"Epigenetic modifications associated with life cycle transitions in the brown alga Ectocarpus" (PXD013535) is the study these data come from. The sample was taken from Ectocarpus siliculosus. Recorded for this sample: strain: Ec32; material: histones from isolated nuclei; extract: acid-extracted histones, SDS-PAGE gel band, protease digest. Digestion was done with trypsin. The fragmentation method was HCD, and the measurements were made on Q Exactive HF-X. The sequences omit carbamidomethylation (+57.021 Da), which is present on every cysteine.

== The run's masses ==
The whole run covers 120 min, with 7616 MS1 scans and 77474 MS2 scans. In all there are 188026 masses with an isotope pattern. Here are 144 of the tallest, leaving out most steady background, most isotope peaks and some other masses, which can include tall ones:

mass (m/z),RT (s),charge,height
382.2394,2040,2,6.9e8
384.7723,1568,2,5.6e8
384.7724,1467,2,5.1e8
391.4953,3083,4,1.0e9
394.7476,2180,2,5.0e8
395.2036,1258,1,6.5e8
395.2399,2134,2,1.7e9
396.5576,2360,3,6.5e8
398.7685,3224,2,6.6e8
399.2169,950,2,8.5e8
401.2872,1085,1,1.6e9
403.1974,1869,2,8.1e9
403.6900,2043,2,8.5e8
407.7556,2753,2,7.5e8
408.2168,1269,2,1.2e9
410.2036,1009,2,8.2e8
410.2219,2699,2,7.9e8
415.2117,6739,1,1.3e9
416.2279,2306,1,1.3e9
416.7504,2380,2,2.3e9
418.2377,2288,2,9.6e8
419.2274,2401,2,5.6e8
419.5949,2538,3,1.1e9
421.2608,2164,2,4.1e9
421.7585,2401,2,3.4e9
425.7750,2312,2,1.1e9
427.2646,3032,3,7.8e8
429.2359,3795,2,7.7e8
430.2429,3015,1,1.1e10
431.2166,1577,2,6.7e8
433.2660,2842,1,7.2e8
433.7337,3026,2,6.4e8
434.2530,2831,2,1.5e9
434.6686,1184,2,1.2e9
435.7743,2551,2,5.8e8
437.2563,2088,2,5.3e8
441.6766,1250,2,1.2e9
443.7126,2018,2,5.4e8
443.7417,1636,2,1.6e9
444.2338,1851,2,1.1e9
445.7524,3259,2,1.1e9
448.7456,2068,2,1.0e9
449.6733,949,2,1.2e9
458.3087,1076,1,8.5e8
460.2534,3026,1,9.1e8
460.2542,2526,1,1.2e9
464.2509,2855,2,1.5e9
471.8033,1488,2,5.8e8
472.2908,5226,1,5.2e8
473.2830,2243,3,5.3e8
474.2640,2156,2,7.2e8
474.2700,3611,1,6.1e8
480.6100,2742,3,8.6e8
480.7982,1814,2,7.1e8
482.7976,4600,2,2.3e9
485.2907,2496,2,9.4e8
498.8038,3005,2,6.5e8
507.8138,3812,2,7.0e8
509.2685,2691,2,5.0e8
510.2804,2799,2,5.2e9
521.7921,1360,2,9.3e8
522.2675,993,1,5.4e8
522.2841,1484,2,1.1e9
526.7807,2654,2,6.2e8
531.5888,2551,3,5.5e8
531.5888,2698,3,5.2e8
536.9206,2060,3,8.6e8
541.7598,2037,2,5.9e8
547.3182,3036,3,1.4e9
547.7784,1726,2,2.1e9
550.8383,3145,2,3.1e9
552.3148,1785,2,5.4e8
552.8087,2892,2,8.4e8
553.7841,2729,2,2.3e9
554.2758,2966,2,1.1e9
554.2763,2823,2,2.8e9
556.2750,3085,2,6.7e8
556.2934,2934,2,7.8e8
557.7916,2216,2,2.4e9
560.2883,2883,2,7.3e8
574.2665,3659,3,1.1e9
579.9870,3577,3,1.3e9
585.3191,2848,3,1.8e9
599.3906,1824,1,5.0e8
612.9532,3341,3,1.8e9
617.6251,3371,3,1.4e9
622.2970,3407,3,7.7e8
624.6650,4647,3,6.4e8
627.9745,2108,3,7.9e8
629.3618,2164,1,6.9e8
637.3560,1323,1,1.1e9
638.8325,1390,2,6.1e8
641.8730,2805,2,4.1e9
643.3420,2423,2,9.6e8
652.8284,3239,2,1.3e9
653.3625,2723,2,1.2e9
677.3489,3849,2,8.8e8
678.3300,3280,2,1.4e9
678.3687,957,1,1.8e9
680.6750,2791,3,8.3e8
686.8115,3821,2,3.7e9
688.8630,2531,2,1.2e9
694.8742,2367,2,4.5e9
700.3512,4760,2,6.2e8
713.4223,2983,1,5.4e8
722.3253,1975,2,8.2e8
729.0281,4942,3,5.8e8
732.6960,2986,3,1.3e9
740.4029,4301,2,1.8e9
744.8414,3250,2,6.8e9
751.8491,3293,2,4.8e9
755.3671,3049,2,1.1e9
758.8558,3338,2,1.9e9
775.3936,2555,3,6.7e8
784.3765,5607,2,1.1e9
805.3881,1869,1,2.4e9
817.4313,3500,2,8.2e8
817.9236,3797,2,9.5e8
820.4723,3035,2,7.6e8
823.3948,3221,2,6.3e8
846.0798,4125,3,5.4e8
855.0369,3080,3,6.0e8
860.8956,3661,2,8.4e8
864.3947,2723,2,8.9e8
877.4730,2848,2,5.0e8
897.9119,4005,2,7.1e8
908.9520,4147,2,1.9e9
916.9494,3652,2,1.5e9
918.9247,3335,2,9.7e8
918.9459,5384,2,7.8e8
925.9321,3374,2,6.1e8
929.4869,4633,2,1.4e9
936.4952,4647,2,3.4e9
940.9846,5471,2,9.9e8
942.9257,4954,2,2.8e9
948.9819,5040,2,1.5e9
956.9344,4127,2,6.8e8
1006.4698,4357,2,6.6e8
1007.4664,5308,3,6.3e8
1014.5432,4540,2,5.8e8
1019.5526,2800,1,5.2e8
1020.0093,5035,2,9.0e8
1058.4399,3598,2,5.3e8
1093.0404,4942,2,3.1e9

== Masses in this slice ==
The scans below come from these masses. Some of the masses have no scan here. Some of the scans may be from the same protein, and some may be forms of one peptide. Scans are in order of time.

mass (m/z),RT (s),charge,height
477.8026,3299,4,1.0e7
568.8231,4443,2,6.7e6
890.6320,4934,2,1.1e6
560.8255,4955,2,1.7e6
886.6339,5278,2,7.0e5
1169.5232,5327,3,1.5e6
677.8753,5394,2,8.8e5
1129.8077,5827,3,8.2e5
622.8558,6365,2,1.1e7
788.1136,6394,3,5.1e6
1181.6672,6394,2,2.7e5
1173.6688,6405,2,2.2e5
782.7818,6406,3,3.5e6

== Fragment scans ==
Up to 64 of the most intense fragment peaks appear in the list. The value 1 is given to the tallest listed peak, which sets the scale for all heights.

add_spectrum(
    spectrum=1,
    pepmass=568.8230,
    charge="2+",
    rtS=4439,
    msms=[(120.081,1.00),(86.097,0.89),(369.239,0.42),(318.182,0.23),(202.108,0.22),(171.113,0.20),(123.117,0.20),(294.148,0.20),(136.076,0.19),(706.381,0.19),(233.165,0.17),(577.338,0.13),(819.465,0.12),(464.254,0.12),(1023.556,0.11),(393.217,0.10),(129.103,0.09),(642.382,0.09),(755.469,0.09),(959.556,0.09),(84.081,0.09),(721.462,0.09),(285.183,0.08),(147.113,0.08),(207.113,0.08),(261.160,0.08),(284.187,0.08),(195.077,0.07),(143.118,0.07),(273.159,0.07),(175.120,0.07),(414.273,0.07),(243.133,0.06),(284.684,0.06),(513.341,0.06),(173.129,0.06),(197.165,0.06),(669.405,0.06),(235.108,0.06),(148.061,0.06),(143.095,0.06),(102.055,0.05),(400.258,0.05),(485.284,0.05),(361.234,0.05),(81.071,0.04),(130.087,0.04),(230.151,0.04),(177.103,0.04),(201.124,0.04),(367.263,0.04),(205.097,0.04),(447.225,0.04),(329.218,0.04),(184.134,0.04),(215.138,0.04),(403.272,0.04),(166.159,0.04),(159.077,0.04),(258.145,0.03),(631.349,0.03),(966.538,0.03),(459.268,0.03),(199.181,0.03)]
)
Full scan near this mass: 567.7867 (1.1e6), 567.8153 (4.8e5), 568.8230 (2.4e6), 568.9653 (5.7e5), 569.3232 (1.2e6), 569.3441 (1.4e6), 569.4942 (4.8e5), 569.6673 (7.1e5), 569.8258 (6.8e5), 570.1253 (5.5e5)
Interpreted peaks: 147.113 -> y_1 +K; 294.148 -> y_2 +M[+15.9949]; 393.217 -> y_3 +V; 464.254 -> y_4 +A; 577.338 -> y_5 +L; 706.381 -> y_6 +E; 819.465 -> y_7 +L; 966.538 -> y_8 +F; 1023.556 -> y_9 +G; 171.113 -> b_2 +IG; 318.182 -> b_3 +F; 129.103 -> y_1-18; 130.087 -> y_1-17; 230.151 -> y_2-64; 329.218 -> y_3-64; 400.258 -> y_4-64; 447.225 -> y_4-17; 513.341 -> y_5-64; 642.382 -> y_6-64; 755.469 -> y_7-64; 959.556 -> y_9-64; 143.118 -> a_2; 177.103 -> GF-28 internal; 205.097 -> GF internal; 215.138 -> LE-28 internal; 233.165 -> FL-28 internal; 243.133 -> LE internal; 261.160 -> FL internal; 84.081 -> Imm-K-17; 86.097 -> Imm-L/I; 102.055 -> Imm-E; 120.081 -> Imm-F
Interpretation: IGFLELAVM[+15.9949]K
Probability correct: 99%
Protein: Light harvesting complex protein (LHCP48, D8LNK6)

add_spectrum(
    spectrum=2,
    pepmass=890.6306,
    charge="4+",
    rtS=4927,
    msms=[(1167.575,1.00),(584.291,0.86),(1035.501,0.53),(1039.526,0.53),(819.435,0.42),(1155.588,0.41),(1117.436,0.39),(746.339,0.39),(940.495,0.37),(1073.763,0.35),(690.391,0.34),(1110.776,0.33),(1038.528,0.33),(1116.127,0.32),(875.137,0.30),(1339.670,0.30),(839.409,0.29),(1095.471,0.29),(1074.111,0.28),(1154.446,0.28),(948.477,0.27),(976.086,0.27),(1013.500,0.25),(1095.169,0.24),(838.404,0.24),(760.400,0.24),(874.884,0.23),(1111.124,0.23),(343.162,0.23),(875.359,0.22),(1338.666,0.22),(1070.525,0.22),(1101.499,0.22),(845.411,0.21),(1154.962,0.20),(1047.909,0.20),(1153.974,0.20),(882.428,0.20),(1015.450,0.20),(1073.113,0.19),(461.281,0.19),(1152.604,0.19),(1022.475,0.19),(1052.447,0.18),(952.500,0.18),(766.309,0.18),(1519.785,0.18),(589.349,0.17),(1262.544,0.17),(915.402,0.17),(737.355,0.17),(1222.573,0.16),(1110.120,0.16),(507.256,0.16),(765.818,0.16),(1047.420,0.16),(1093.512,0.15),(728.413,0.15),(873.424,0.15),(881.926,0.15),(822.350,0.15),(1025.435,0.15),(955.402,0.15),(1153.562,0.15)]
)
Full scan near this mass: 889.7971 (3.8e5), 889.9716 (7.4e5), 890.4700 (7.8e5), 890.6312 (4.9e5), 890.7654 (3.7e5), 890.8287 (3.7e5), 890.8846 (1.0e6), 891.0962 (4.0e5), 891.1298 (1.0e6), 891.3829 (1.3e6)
Interpreted peaks: 461.281 -> y_4; 589.349 -> y_5 +Q; 690.391 -> y_6 +T; 819.435 -> y_7 +E; 948.477 -> y_8 +E; 1035.501 -> y_9 +S; 1015.450 -> y_18^2; 976.086 -> y_27^3; 1073.113 -> y_30^3 +GSF; 1116.127 -> y_31^3 +E; 343.162 -> b_3 +NVE
Interpretation: NVEGSFPGDFTLGGNPFGSSWDAM[+15.9949]SEETQASKR, carrying a calcium ion in place of two protons (+37.947 Da) at an undetermined site
Probability correct: 30%
Close rivals: NVEGSFPGDFTLGGNPFGSSW[+15.9949]DAMSEETQASKR plus a calcium ion in place of two protons (+37.947 Da), site not determined - 5%
Positional isomers that this scan does not fully resolve.
Protein: Light harvesting complex protein (LHCP48, D8LNK6), if the peptide is right

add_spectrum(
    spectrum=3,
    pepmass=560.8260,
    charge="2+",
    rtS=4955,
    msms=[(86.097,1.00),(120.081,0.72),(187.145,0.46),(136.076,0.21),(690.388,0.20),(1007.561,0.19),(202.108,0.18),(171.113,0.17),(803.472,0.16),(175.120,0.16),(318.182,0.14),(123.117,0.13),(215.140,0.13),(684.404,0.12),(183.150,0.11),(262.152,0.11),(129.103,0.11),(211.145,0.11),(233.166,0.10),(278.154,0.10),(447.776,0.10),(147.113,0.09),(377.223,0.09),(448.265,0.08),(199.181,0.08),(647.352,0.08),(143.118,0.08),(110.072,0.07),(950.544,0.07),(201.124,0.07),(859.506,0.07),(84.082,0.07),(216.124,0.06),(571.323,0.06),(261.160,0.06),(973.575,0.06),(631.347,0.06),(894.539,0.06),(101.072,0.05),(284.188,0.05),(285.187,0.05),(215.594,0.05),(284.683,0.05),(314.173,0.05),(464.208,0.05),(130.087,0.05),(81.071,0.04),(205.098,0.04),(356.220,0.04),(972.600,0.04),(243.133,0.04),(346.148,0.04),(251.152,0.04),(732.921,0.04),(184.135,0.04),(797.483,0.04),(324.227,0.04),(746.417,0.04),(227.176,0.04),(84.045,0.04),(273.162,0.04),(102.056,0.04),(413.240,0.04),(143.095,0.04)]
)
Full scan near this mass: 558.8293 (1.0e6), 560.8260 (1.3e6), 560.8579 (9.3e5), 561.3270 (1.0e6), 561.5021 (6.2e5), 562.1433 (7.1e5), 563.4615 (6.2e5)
Compared with scan 1, the neutral mass is about 15.99 Da lighter. Recurring here: that scan's b_2, b_3 and y_1. Shifted by that mass: that scan's y_2 to 278.154, y_3 to 377.223, y_4 to 448.265, y_6 to 690.388, y_7 to 803.472.
Interpreted peaks: 147.113 -> y_1 +K; 278.154 -> y_2 +M; 377.223 -> y_3 +V; 448.265 -> y_4 +A; 690.388 -> y_6 +EL; 803.472 -> y_7 +L; 950.544 -> y_8 +F; 1007.561 -> y_9 +G; 171.113 -> b_2 +IG; 318.182 -> b_3 +F; 129.103 -> y_1-18; 130.087 -> y_1-17; 143.118 -> a_2; 205.098 -> GF internal; 215.140 -> LE-28 internal; 233.166 -> FL-28 internal; 243.133 -> LE internal; 261.160 -> FL internal; 314.173 -> ELA internal; 356.220 -> LEL internal; 413.240 -> ELAV internal; 84.045 -> Imm-E-18; 84.082 -> Imm-K-17; 86.097 -> Imm-L/I; 102.056 -> Imm-E; 120.081 -> Imm-F
Interpretation: IGFLELAVMK
Probability correct: 99%
Protein: Light harvesting complex protein (LHCP48, D8LNK6)

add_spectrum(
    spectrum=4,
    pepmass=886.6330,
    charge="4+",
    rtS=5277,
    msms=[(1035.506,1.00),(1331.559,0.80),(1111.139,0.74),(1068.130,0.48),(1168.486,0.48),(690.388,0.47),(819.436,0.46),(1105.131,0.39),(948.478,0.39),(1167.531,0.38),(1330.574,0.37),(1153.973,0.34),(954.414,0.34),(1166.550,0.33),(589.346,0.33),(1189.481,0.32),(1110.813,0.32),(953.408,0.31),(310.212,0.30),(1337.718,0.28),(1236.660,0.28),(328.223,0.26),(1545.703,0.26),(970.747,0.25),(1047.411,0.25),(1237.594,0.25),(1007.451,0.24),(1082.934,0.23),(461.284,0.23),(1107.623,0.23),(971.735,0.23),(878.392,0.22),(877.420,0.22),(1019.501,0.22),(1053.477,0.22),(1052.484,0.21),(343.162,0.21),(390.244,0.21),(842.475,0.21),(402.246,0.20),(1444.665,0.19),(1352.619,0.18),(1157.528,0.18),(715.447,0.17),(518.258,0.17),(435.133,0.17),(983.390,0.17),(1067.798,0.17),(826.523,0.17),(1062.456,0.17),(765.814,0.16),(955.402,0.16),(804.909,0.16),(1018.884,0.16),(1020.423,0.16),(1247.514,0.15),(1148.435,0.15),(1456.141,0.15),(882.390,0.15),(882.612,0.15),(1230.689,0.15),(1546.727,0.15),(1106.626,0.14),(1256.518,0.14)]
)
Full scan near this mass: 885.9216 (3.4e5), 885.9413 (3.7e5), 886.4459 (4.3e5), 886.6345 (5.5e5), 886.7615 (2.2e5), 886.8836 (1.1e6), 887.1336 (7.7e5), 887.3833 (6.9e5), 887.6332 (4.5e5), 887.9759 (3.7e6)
Interpreted peaks: 390.244 -> y_3 +SKR; 461.284 -> y_4 +A; 589.346 -> y_5 +Q; 690.388 -> y_6 +T; 819.436 -> y_7 +E; 948.478 -> y_8 +E; 1035.506 -> y_9 +S; 518.258 -> y_9^2; 1166.550 -> y_10 +M; 1237.594 -> y_11 +A; 1352.619 -> y_12 +D; 1007.451 -> y_18^2; 970.747 -> y_27^3; 1067.798 -> y_30^3 +GSF; 1110.813 -> y_31^3 +E; 343.162 -> b_3 +NVE; 882.390 -> precursor-17^4; 1068.130 -> y_30^3 isotope; 1111.139 -> y_31^3 isotope
Interpretation: NVEGSFPGDFTLGGNPFGSSWDAMSEETQASKR + a calcium ion in place of two protons (+37.947 Da) (site open)
Probability correct: 40%
Protein: Light harvesting complex protein (LHCP48, D8LNK6), if the peptide is right

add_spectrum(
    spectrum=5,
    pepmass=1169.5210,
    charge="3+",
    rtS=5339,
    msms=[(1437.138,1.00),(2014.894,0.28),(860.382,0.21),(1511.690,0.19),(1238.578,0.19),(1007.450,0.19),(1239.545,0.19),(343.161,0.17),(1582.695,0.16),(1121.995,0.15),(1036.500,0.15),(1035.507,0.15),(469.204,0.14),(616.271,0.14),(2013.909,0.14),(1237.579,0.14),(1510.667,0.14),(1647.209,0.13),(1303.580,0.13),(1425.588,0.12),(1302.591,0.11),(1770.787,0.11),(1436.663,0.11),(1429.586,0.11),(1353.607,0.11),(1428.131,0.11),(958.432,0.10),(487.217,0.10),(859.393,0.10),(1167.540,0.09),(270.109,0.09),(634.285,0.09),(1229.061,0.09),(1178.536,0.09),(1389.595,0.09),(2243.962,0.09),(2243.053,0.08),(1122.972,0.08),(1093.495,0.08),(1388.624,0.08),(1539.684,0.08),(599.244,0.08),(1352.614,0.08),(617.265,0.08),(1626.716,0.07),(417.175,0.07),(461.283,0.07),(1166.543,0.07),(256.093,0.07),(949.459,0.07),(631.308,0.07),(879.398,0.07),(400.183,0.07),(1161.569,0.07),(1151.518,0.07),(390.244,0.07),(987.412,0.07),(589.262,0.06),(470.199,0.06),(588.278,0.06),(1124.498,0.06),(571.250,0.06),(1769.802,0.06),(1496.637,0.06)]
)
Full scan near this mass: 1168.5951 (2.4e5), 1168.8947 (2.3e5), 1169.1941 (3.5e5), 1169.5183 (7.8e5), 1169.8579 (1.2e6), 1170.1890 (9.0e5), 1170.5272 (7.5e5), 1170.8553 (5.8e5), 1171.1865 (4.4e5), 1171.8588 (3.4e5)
Interpreted peaks: 390.244 -> y_3 +SKR; 461.283 -> y_4 +A; 949.459 -> y_8; 1036.500 -> y_9 +S; 1167.540 -> y_10 +M; 1238.578 -> y_11 +A; 1353.607 -> y_12 +D; 1539.684 -> y_13 +W; 1626.716 -> y_14 +S; 1770.787 -> y_16 +GS; 2014.894 -> y_18 +PF; 1093.495 -> y_20^2 +GN; 1121.995 -> y_21^2 +G; 1178.536 -> y_22^2 +L; 1229.061 -> y_23^2 +T; 1302.591 -> y_24^2 +F; 1388.624 -> y_26^2 +GD; 1437.138 -> y_27^2 +P; 1510.667 -> y_28^2 +F; 1582.695 -> y_30^2 +GS; 1647.209 -> y_31^2 +E; 343.161 -> b_3 +NVE; 400.183 -> b_4 +G; 487.217 -> b_5 +S; 634.285 -> b_6 +F; 1151.518 -> b_11; 1428.131 -> y_27-18^2; 469.204 -> b_5-18; 470.199 -> b_5-17; 616.271 -> b_6-18; 617.265 -> b_6-17; 1303.580 -> b_13-18; 270.109 -> PGD internal; 631.308 -> PGDFTL internal
Interpretation: NVEGSFPGDFTLGGNPFGSSWDAMSEETQ[+0.9840]ASKR
Probability correct: 95%
Protein: Light harvesting complex protein (LHCP48, D8LNK6)

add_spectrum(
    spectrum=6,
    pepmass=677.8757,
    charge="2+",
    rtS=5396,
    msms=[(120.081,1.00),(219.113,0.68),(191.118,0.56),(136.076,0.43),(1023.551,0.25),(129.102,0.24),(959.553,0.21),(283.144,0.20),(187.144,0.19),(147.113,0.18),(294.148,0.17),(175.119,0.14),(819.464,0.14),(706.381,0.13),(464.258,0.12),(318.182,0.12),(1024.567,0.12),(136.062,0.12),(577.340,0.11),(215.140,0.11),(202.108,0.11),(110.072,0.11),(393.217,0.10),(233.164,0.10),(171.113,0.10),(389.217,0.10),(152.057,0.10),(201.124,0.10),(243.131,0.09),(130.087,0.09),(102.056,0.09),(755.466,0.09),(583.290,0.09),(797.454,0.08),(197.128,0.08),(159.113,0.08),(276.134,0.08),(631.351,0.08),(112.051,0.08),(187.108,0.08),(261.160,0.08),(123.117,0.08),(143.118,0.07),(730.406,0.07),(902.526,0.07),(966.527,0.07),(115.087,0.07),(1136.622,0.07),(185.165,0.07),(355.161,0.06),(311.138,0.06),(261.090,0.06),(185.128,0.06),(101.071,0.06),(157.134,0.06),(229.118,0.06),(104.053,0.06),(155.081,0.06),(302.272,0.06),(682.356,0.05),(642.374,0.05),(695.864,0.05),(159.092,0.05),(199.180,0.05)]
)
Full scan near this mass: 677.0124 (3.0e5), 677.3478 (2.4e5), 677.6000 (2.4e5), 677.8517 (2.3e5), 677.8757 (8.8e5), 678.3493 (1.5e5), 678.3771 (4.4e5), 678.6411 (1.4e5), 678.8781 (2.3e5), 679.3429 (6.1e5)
Compared with scan 1, this peptide measures about 218.11 Da heavier. The peaks in common include scan 1's y_2, y_3, y_4, y_5, y_6, y_7, y_8 and y_9. Moved by the same mass: that scan's b_2 to 389.217 (b_4 here).
Interpreted peaks: 147.113 -> y_1 +K; 294.148 -> y_2 +M[+15.9949]; 393.217 -> y_3 +V; 464.258 -> y_4 +A; 577.340 -> y_5 +L; 706.381 -> y_6 +E; 819.464 -> y_7 +L; 966.527 -> y_8 +F; 1023.551 -> y_9 +G; 1136.622 -> y_10 +I; 219.113 -> b_2 +AF; 389.217 -> b_4 +IG; 129.102 -> y_1-18; 130.087 -> y_1-17; 755.466 -> y_7-64; 959.553 -> y_9-64; 631.351 -> b_6-18; 191.118 -> a_2; 143.118 -> IG-28 internal; 157.134 -> LA-28 internal; 171.113 -> IG internal; 185.128 -> LA internal; 233.164 -> FI-28 internal; 261.160 -> FI internal; 318.182 -> FIG internal; 102.056 -> Imm-E; 104.053 -> Imm-M; 120.081 -> Imm-F
Interpretation: AFIGFLELAVM[+15.9949]K
Probability correct: 99%
Protein: Light harvesting complex protein (LHCP48, D8LNK6)

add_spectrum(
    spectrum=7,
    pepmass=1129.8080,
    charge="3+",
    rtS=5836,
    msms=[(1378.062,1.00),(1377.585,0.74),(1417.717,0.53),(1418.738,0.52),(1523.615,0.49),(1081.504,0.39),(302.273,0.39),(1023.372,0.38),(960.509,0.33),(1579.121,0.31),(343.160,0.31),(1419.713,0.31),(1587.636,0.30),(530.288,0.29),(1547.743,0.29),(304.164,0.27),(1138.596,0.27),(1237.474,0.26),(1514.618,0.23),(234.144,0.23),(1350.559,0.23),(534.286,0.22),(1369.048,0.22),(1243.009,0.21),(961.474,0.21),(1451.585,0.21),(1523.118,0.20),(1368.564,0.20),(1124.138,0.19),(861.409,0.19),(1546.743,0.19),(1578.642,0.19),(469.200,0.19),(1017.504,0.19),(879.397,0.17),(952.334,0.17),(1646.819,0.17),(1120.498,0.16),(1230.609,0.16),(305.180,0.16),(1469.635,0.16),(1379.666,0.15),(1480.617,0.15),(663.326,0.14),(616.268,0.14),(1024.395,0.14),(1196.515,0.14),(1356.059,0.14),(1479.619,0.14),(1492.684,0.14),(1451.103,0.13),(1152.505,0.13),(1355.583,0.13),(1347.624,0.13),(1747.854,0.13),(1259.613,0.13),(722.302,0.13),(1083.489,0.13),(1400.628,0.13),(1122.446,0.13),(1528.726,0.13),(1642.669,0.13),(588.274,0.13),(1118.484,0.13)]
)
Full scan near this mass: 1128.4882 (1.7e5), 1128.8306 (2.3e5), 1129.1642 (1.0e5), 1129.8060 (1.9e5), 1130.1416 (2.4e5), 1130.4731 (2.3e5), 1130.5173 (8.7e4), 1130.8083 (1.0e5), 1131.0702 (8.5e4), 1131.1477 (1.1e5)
Interpreted peaks: no ion series assigned
Interpretation: no reliable match

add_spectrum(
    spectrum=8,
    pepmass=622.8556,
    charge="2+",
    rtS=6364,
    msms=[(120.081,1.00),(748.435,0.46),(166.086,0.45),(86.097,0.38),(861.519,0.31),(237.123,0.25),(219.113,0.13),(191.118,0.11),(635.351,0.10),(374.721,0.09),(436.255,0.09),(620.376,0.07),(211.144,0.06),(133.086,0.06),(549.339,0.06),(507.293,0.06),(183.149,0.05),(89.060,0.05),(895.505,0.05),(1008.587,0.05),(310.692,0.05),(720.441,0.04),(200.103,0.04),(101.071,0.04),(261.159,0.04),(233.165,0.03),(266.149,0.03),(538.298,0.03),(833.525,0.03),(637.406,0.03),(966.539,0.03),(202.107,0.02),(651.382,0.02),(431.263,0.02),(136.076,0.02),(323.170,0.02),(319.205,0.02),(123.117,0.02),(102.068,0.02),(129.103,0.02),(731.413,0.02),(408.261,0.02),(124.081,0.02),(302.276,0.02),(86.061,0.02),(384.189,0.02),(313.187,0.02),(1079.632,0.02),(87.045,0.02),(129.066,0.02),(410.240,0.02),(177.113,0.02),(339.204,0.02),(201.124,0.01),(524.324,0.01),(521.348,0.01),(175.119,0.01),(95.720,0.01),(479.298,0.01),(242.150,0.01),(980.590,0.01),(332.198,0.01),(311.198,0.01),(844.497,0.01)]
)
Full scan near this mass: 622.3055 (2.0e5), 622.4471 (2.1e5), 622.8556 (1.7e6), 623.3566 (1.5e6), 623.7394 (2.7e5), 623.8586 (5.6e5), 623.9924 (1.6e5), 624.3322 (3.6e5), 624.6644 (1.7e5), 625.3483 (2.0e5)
Interpreted peaks: 166.086 -> y_1 +F; 237.123 -> y_2 +A; 384.189 -> y_3 +F; 211.144 -> b_2 +IP; 436.255 -> b_5 +PAG; 549.339 -> b_6 +L; 620.376 -> b_7 +A; 748.435 -> b_8 +Q; 861.519 -> b_9 +I; 1008.587 -> b_10 +F; 1079.632 -> b_11 +A; 219.113 -> y_2-18; 731.413 -> b_8-17; 844.497 -> b_9-17; 183.149 -> a_2; 408.261 -> a_5; 521.348 -> a_6; 720.441 -> a_8; 833.525 -> a_9; 980.590 -> a_10; 129.066 -> AG internal; 200.103 -> AQ internal; 233.165 -> IF-28 internal; 242.150 -> QI internal; 261.159 -> IF internal; 266.149 -> PPA internal; 313.187 -> LAQ internal; 323.170 -> PPAG internal; 332.198 -> IFA internal; 339.204 -> PAGL internal; 410.240 -> PAGLA internal; 507.293 -> PPAGLA internal; 538.298 -> PAGLAQ internal; 86.097 -> Imm-L/I; 101.071 -> Imm-Q; 120.081 -> Imm-F
Interpretation: IPPAGLAQIFAF
Probability correct: 99%
Protein: Light harvesting complex protein (LHCP48, D8LNK6)

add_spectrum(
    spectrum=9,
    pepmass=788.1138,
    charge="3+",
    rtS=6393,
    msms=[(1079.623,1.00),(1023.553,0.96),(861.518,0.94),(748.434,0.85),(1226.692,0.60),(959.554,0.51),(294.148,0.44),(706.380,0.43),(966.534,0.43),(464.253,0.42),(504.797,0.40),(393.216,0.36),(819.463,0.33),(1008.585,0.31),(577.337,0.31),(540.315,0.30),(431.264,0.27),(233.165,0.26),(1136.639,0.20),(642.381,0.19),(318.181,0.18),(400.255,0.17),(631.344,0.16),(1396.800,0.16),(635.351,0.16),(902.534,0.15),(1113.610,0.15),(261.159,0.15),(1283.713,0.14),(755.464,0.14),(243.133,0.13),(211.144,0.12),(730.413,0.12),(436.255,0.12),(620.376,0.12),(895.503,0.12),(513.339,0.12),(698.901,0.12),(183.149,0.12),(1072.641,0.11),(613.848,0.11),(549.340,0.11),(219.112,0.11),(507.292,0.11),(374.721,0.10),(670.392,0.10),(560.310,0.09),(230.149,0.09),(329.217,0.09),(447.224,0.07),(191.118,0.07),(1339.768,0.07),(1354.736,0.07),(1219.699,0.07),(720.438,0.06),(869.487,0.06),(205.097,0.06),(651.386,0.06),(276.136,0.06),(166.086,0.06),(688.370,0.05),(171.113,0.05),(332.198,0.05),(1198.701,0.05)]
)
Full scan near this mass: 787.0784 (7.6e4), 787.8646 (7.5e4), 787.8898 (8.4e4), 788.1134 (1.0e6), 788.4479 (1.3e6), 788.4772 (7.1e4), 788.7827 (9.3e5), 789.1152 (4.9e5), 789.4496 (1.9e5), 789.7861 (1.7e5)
Against scan 6, the neutral mass is about 1007.58 Da heavier. Shared peaks include that scan's y_3, y_4, y_5, y_6, y_7, y_8, y_9 and y_10. Shifted by that mass: that scan's b_2 to 1226.692 (b_12 here), b_4 to 1396.800 (b_14 here).
Interpreted peaks: 294.148 -> y_2 +M[+15.9949]K; 393.216 -> y_3 +V; 464.253 -> y_4 +A; 577.337 -> y_5 +L; 706.380 -> y_6 +E; 819.463 -> y_7 +L; 966.534 -> y_8 +F; 1023.553 -> y_9 +G; 1136.639 -> y_10 +I; 1283.713 -> y_11 +F; 1354.736 -> y_12 +A; 211.144 -> b_2 +IP; 436.255 -> b_5 +PAG; 549.340 -> b_6 +L; 620.376 -> b_7 +A; 748.434 -> b_8 +Q; 861.518 -> b_9 +I; 1008.585 -> b_10 +F; 1079.623 -> b_11 +A; 1226.692 -> b_12 +F; 1339.768 -> b_13 +I; 1396.800 -> b_14 +G; 230.149 -> y_2-64; 276.136 -> y_2-18; 329.217 -> y_3-64; 400.255 -> y_4-64; 447.224 -> y_4-17; 513.339 -> y_5-64; 560.310 -> y_5-17; 642.381 -> y_6-64; 688.370 -> y_6-18; 755.464 -> y_7-64; 902.534 -> y_8-64; 959.554 -> y_9-64; 1072.641 -> y_10-64; 1219.699 -> y_11-64; 183.149 -> a_2; 720.438 -> a_8; 1198.701 -> a_12; 171.113 -> GL internal; 191.118 -> FA-28 internal; 205.097 -> GF internal; 219.112 -> FA internal; 233.165 -> IF-28 internal; 243.133 -> LE internal; 261.159 -> IF internal; 318.181 -> FIG internal; 332.198 -> IFA internal; 431.264 -> IGFL internal; 507.292 -> PPAGLA internal
Interpretation: IPPAGLAQIFAFIGFLELAVM[+15.9949]K
Probability correct: 90%
Close rivals: PIPAGLAQIFAFIGFLELAVM[+15.9949]K - 10%
These differ by one swap of neighbours.
Protein: Light harvesting complex protein (LHCP48, D8LNK6)

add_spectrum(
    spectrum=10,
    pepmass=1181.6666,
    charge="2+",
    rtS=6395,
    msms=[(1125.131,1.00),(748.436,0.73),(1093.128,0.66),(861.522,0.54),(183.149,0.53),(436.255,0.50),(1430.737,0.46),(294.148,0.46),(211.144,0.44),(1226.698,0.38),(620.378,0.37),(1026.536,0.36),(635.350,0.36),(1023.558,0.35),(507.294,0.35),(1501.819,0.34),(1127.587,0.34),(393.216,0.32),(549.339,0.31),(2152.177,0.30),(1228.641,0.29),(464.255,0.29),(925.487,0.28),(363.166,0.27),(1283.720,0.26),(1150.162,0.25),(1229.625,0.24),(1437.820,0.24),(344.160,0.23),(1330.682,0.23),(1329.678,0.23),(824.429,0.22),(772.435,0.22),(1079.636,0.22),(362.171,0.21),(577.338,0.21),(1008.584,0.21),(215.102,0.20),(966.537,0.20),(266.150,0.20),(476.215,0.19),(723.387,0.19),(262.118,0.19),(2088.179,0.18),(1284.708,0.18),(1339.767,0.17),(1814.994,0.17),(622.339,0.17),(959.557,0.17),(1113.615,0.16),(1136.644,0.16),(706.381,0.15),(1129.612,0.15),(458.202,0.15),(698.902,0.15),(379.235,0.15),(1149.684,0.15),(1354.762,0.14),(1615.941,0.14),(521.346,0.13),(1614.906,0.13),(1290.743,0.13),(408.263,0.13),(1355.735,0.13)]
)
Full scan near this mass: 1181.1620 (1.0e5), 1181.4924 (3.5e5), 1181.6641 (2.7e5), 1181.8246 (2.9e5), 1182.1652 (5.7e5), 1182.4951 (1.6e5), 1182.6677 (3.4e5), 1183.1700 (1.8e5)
Same neutral mass as scan 9, at another charge and at about the same time. Recurring here: scan 9's y_4, y_5, y_6, y_8, y_9, y_10, y_11 and y_12.
Interpreted peaks: 294.148 -> y_2 +M[+15.9949]K; 393.216 -> y_3 +V; 464.255 -> y_4 +A; 577.338 -> y_5 +L; 706.381 -> y_6 +E; 966.537 -> y_8 +FL; 1023.558 -> y_9 +G; 1136.644 -> y_10 +I; 1283.720 -> y_11 +F; 1354.762 -> y_12 +A; 1501.819 -> y_13 +F; 1614.906 -> y_14 +I; 2152.177 -> y_20; 1125.131 -> y_21^2 +P; 211.144 -> b_2 +IP; 379.235 -> b_4 +PA; 436.255 -> b_5 +G; 549.339 -> b_6 +L; 620.378 -> b_7 +A; 748.436 -> b_8 +Q; 861.522 -> b_9 +I; 1008.584 -> b_10 +F; 1079.636 -> b_11 +A; 1226.698 -> b_12 +F; 1339.767 -> b_13 +I; 959.557 -> y_9-64; 1290.743 -> y_12-64; 1437.820 -> y_13-64; 1093.128 -> y_21-64^2; 183.149 -> a_2; 408.263 -> a_5; 521.346 -> a_6; 266.150 -> PPA internal; 507.294 -> PPAGLA internal
Interpretation: IPPAGLAQIFAFIGFLELAVM[+15.9949]K
Probability correct: 99%
Protein: Light harvesting complex protein (LHCP48, D8LNK6)

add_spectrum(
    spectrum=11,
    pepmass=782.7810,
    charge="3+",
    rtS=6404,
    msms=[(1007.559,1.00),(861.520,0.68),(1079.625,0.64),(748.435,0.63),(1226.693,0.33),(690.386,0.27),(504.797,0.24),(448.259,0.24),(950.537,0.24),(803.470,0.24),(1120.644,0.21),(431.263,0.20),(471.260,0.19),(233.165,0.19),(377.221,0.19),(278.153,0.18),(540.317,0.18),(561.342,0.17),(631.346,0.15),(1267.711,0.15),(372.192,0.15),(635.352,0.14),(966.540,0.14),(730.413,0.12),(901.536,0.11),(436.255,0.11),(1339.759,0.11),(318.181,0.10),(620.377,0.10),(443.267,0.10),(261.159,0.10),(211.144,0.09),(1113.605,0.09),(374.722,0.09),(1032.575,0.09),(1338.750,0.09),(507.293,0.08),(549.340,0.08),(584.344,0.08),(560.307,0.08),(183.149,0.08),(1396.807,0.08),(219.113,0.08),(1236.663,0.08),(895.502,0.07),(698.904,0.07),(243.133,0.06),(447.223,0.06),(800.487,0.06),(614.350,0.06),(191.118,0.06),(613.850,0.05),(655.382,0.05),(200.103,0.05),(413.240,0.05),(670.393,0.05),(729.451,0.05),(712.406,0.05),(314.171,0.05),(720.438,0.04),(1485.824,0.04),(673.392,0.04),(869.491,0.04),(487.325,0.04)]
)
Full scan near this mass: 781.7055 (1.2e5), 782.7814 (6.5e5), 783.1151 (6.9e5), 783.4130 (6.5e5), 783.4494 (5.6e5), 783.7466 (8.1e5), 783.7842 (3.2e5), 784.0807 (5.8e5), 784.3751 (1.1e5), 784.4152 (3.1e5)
Against scan 10, this peptide measures about 16.00 Da lighter. Recurring here: that scan's b_2, b_5, b_6, b_7, b_8, b_9, b_11 and b_12. Shifted by that mass: scan 10's y_2 to 278.153, y_3 to 377.221, y_4 to 448.259, y_5 to 561.342, y_6 to 690.386.
Interpreted peaks: 278.153 -> y_2 +MK; 377.221 -> y_3 +V; 448.259 -> y_4 +A; 561.342 -> y_5 +L; 690.386 -> y_6 +E; 803.470 -> y_7 +L; 950.537 -> y_8 +F; 1007.559 -> y_9 +G; 1120.644 -> y_10 +I; 1267.711 -> y_11 +F; 1338.750 -> y_12 +A; 1485.824 -> y_13 +F; 211.144 -> b_2 +IP; 436.255 -> b_5 +PAG; 549.340 -> b_6 +L; 620.377 -> b_7 +A; 748.435 -> b_8 +Q; 861.520 -> b_9 +I; 1079.625 -> b_11 +FA; 1226.693 -> b_12 +F; 1396.807 -> b_14 +IG; 183.149 -> a_2; 720.438 -> a_8; 191.118 -> FA-28 internal; 200.103 -> AQ internal; 219.113 -> FA internal; 233.165 -> IF-28 internal; 243.133 -> LE internal; 261.159 -> IF internal; 314.171 -> ELA internal; 318.181 -> FIG internal; 413.240 -> ELAV internal; 431.263 -> IGFL internal; 447.223 -> GFLE internal; 507.293 -> PPAGLA internal; 1339.759 -> y_12 isotope
Interpretation: IPPAGLAQIFAFIGFLELAVMK
Probability correct: 85%
Close rivals: PIPAGLAQIFAFIGFLELAVMK - 15%
These differ by one swap of neighbours.
Protein: Light harvesting complex protein (LHCP48, D8LNK6)

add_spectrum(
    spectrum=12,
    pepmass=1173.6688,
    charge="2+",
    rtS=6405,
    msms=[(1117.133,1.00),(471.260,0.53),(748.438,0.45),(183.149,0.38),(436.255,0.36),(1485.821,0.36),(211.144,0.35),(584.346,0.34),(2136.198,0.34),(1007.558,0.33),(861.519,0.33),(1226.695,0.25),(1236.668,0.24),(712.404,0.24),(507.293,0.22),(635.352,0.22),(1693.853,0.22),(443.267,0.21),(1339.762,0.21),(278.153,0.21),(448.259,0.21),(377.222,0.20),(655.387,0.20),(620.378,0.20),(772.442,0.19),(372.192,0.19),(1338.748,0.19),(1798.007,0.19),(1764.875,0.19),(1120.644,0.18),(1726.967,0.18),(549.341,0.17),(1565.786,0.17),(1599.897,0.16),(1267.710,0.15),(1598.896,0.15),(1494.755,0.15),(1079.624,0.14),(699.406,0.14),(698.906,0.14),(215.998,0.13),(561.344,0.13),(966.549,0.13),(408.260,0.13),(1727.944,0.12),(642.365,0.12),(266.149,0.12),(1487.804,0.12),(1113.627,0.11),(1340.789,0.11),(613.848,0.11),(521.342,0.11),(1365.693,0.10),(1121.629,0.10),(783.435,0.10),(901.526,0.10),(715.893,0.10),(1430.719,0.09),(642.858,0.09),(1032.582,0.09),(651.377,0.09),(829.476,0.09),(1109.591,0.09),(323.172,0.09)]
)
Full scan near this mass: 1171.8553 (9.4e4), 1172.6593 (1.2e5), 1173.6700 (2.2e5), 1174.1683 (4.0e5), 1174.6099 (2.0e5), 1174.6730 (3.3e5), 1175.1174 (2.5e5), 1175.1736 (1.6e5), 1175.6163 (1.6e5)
The same neutral mass as scan 11, at another charge and at about the same time. Shared peaks include scan 11's y_3, y_4, y_5, y_9, y_10, y_11, y_12 and y_13.
Interpreted peaks: 278.153 -> y_2 +MK; 377.222 -> y_3 +V; 448.259 -> y_4 +A; 561.344 -> y_5 +L; 1007.558 -> y_9; 1120.644 -> y_10 +I; 1267.710 -> y_11 +F; 1338.748 -> y_12 +A; 1485.821 -> y_13 +F; 1598.896 -> y_14 +I; 1726.967 -> y_15 +Q; 1798.007 -> y_16 +A; 2136.198 -> y_20; 1117.133 -> y_21^2 +P; 211.144 -> b_2 +IP; 436.255 -> b_5 +PAG; 549.341 -> b_6 +L; 620.378 -> b_7 +A; 748.438 -> b_8 +Q; 861.519 -> b_9 +I; 1079.624 -> b_11 +FA; 1226.695 -> b_12 +F; 183.149 -> a_2; 408.260 -> a_5; 521.342 -> a_6; 266.149 -> PPA internal; 323.172 -> PPAG internal; 507.293 -> PPAGLA internal; 1339.762 -> y_12 isotope; 1599.897 -> y_14 isotope
Interpretation: IPPAGLAQIFAFIGFLELAVMK
Probability correct: 99%
Protein: Light harvesting complex protein (LHCP48, D8LNK6)

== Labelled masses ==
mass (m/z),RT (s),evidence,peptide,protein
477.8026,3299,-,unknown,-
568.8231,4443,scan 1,IGFLELAVM[+15.9949]K,LHCP48
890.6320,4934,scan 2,NVEGSFPGDFTLGGNPFGSSWDAM[+15.9949]SEETQASKR with a calcium ion in place of two protons (+37.947 Da) (unlocalised) (only a guess),"LHCP48, if the peptide is right"
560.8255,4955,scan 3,IGFLELAVMK,LHCP48
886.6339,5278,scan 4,NVEGSFPGDFTLGGNPFGSSWDAMSEETQASKR with a calcium ion in place of two protons (+37.947 Da) (unlocalised) (only a guess),"LHCP48, if the peptide is right"
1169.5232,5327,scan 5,NVEGSFPGDFTLGGNPFGSSWDAMSEETQ[+0.9840]ASKR,LHCP48
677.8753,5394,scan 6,AFIGFLELAVM[+15.9949]K,LHCP48
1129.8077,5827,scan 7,unknown,-
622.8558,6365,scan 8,IPPAGLAQIFAF,LHCP48
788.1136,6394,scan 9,IPPAGLAQIFAFIGFLELAVM[+15.9949]K,LHCP48
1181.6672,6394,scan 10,IPPAGLAQIFAFIGFLELAVM[+15.9949]K,LHCP48
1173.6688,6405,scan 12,IPPAGLAQIFAFIGFLELAVMK,LHCP48
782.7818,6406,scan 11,IPPAGLAQIFAFIGFLELAVMK,LHCP48

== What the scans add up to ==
- Scans 1, 3, 5, 6, 8, 9, 10, 11 and 12: 5 peptides of Light harvesting complex protein (LHCP48, D8LNK6). These scans cover residues 123-177 of its 377 residues. Scans 2 and 4 may belong here too.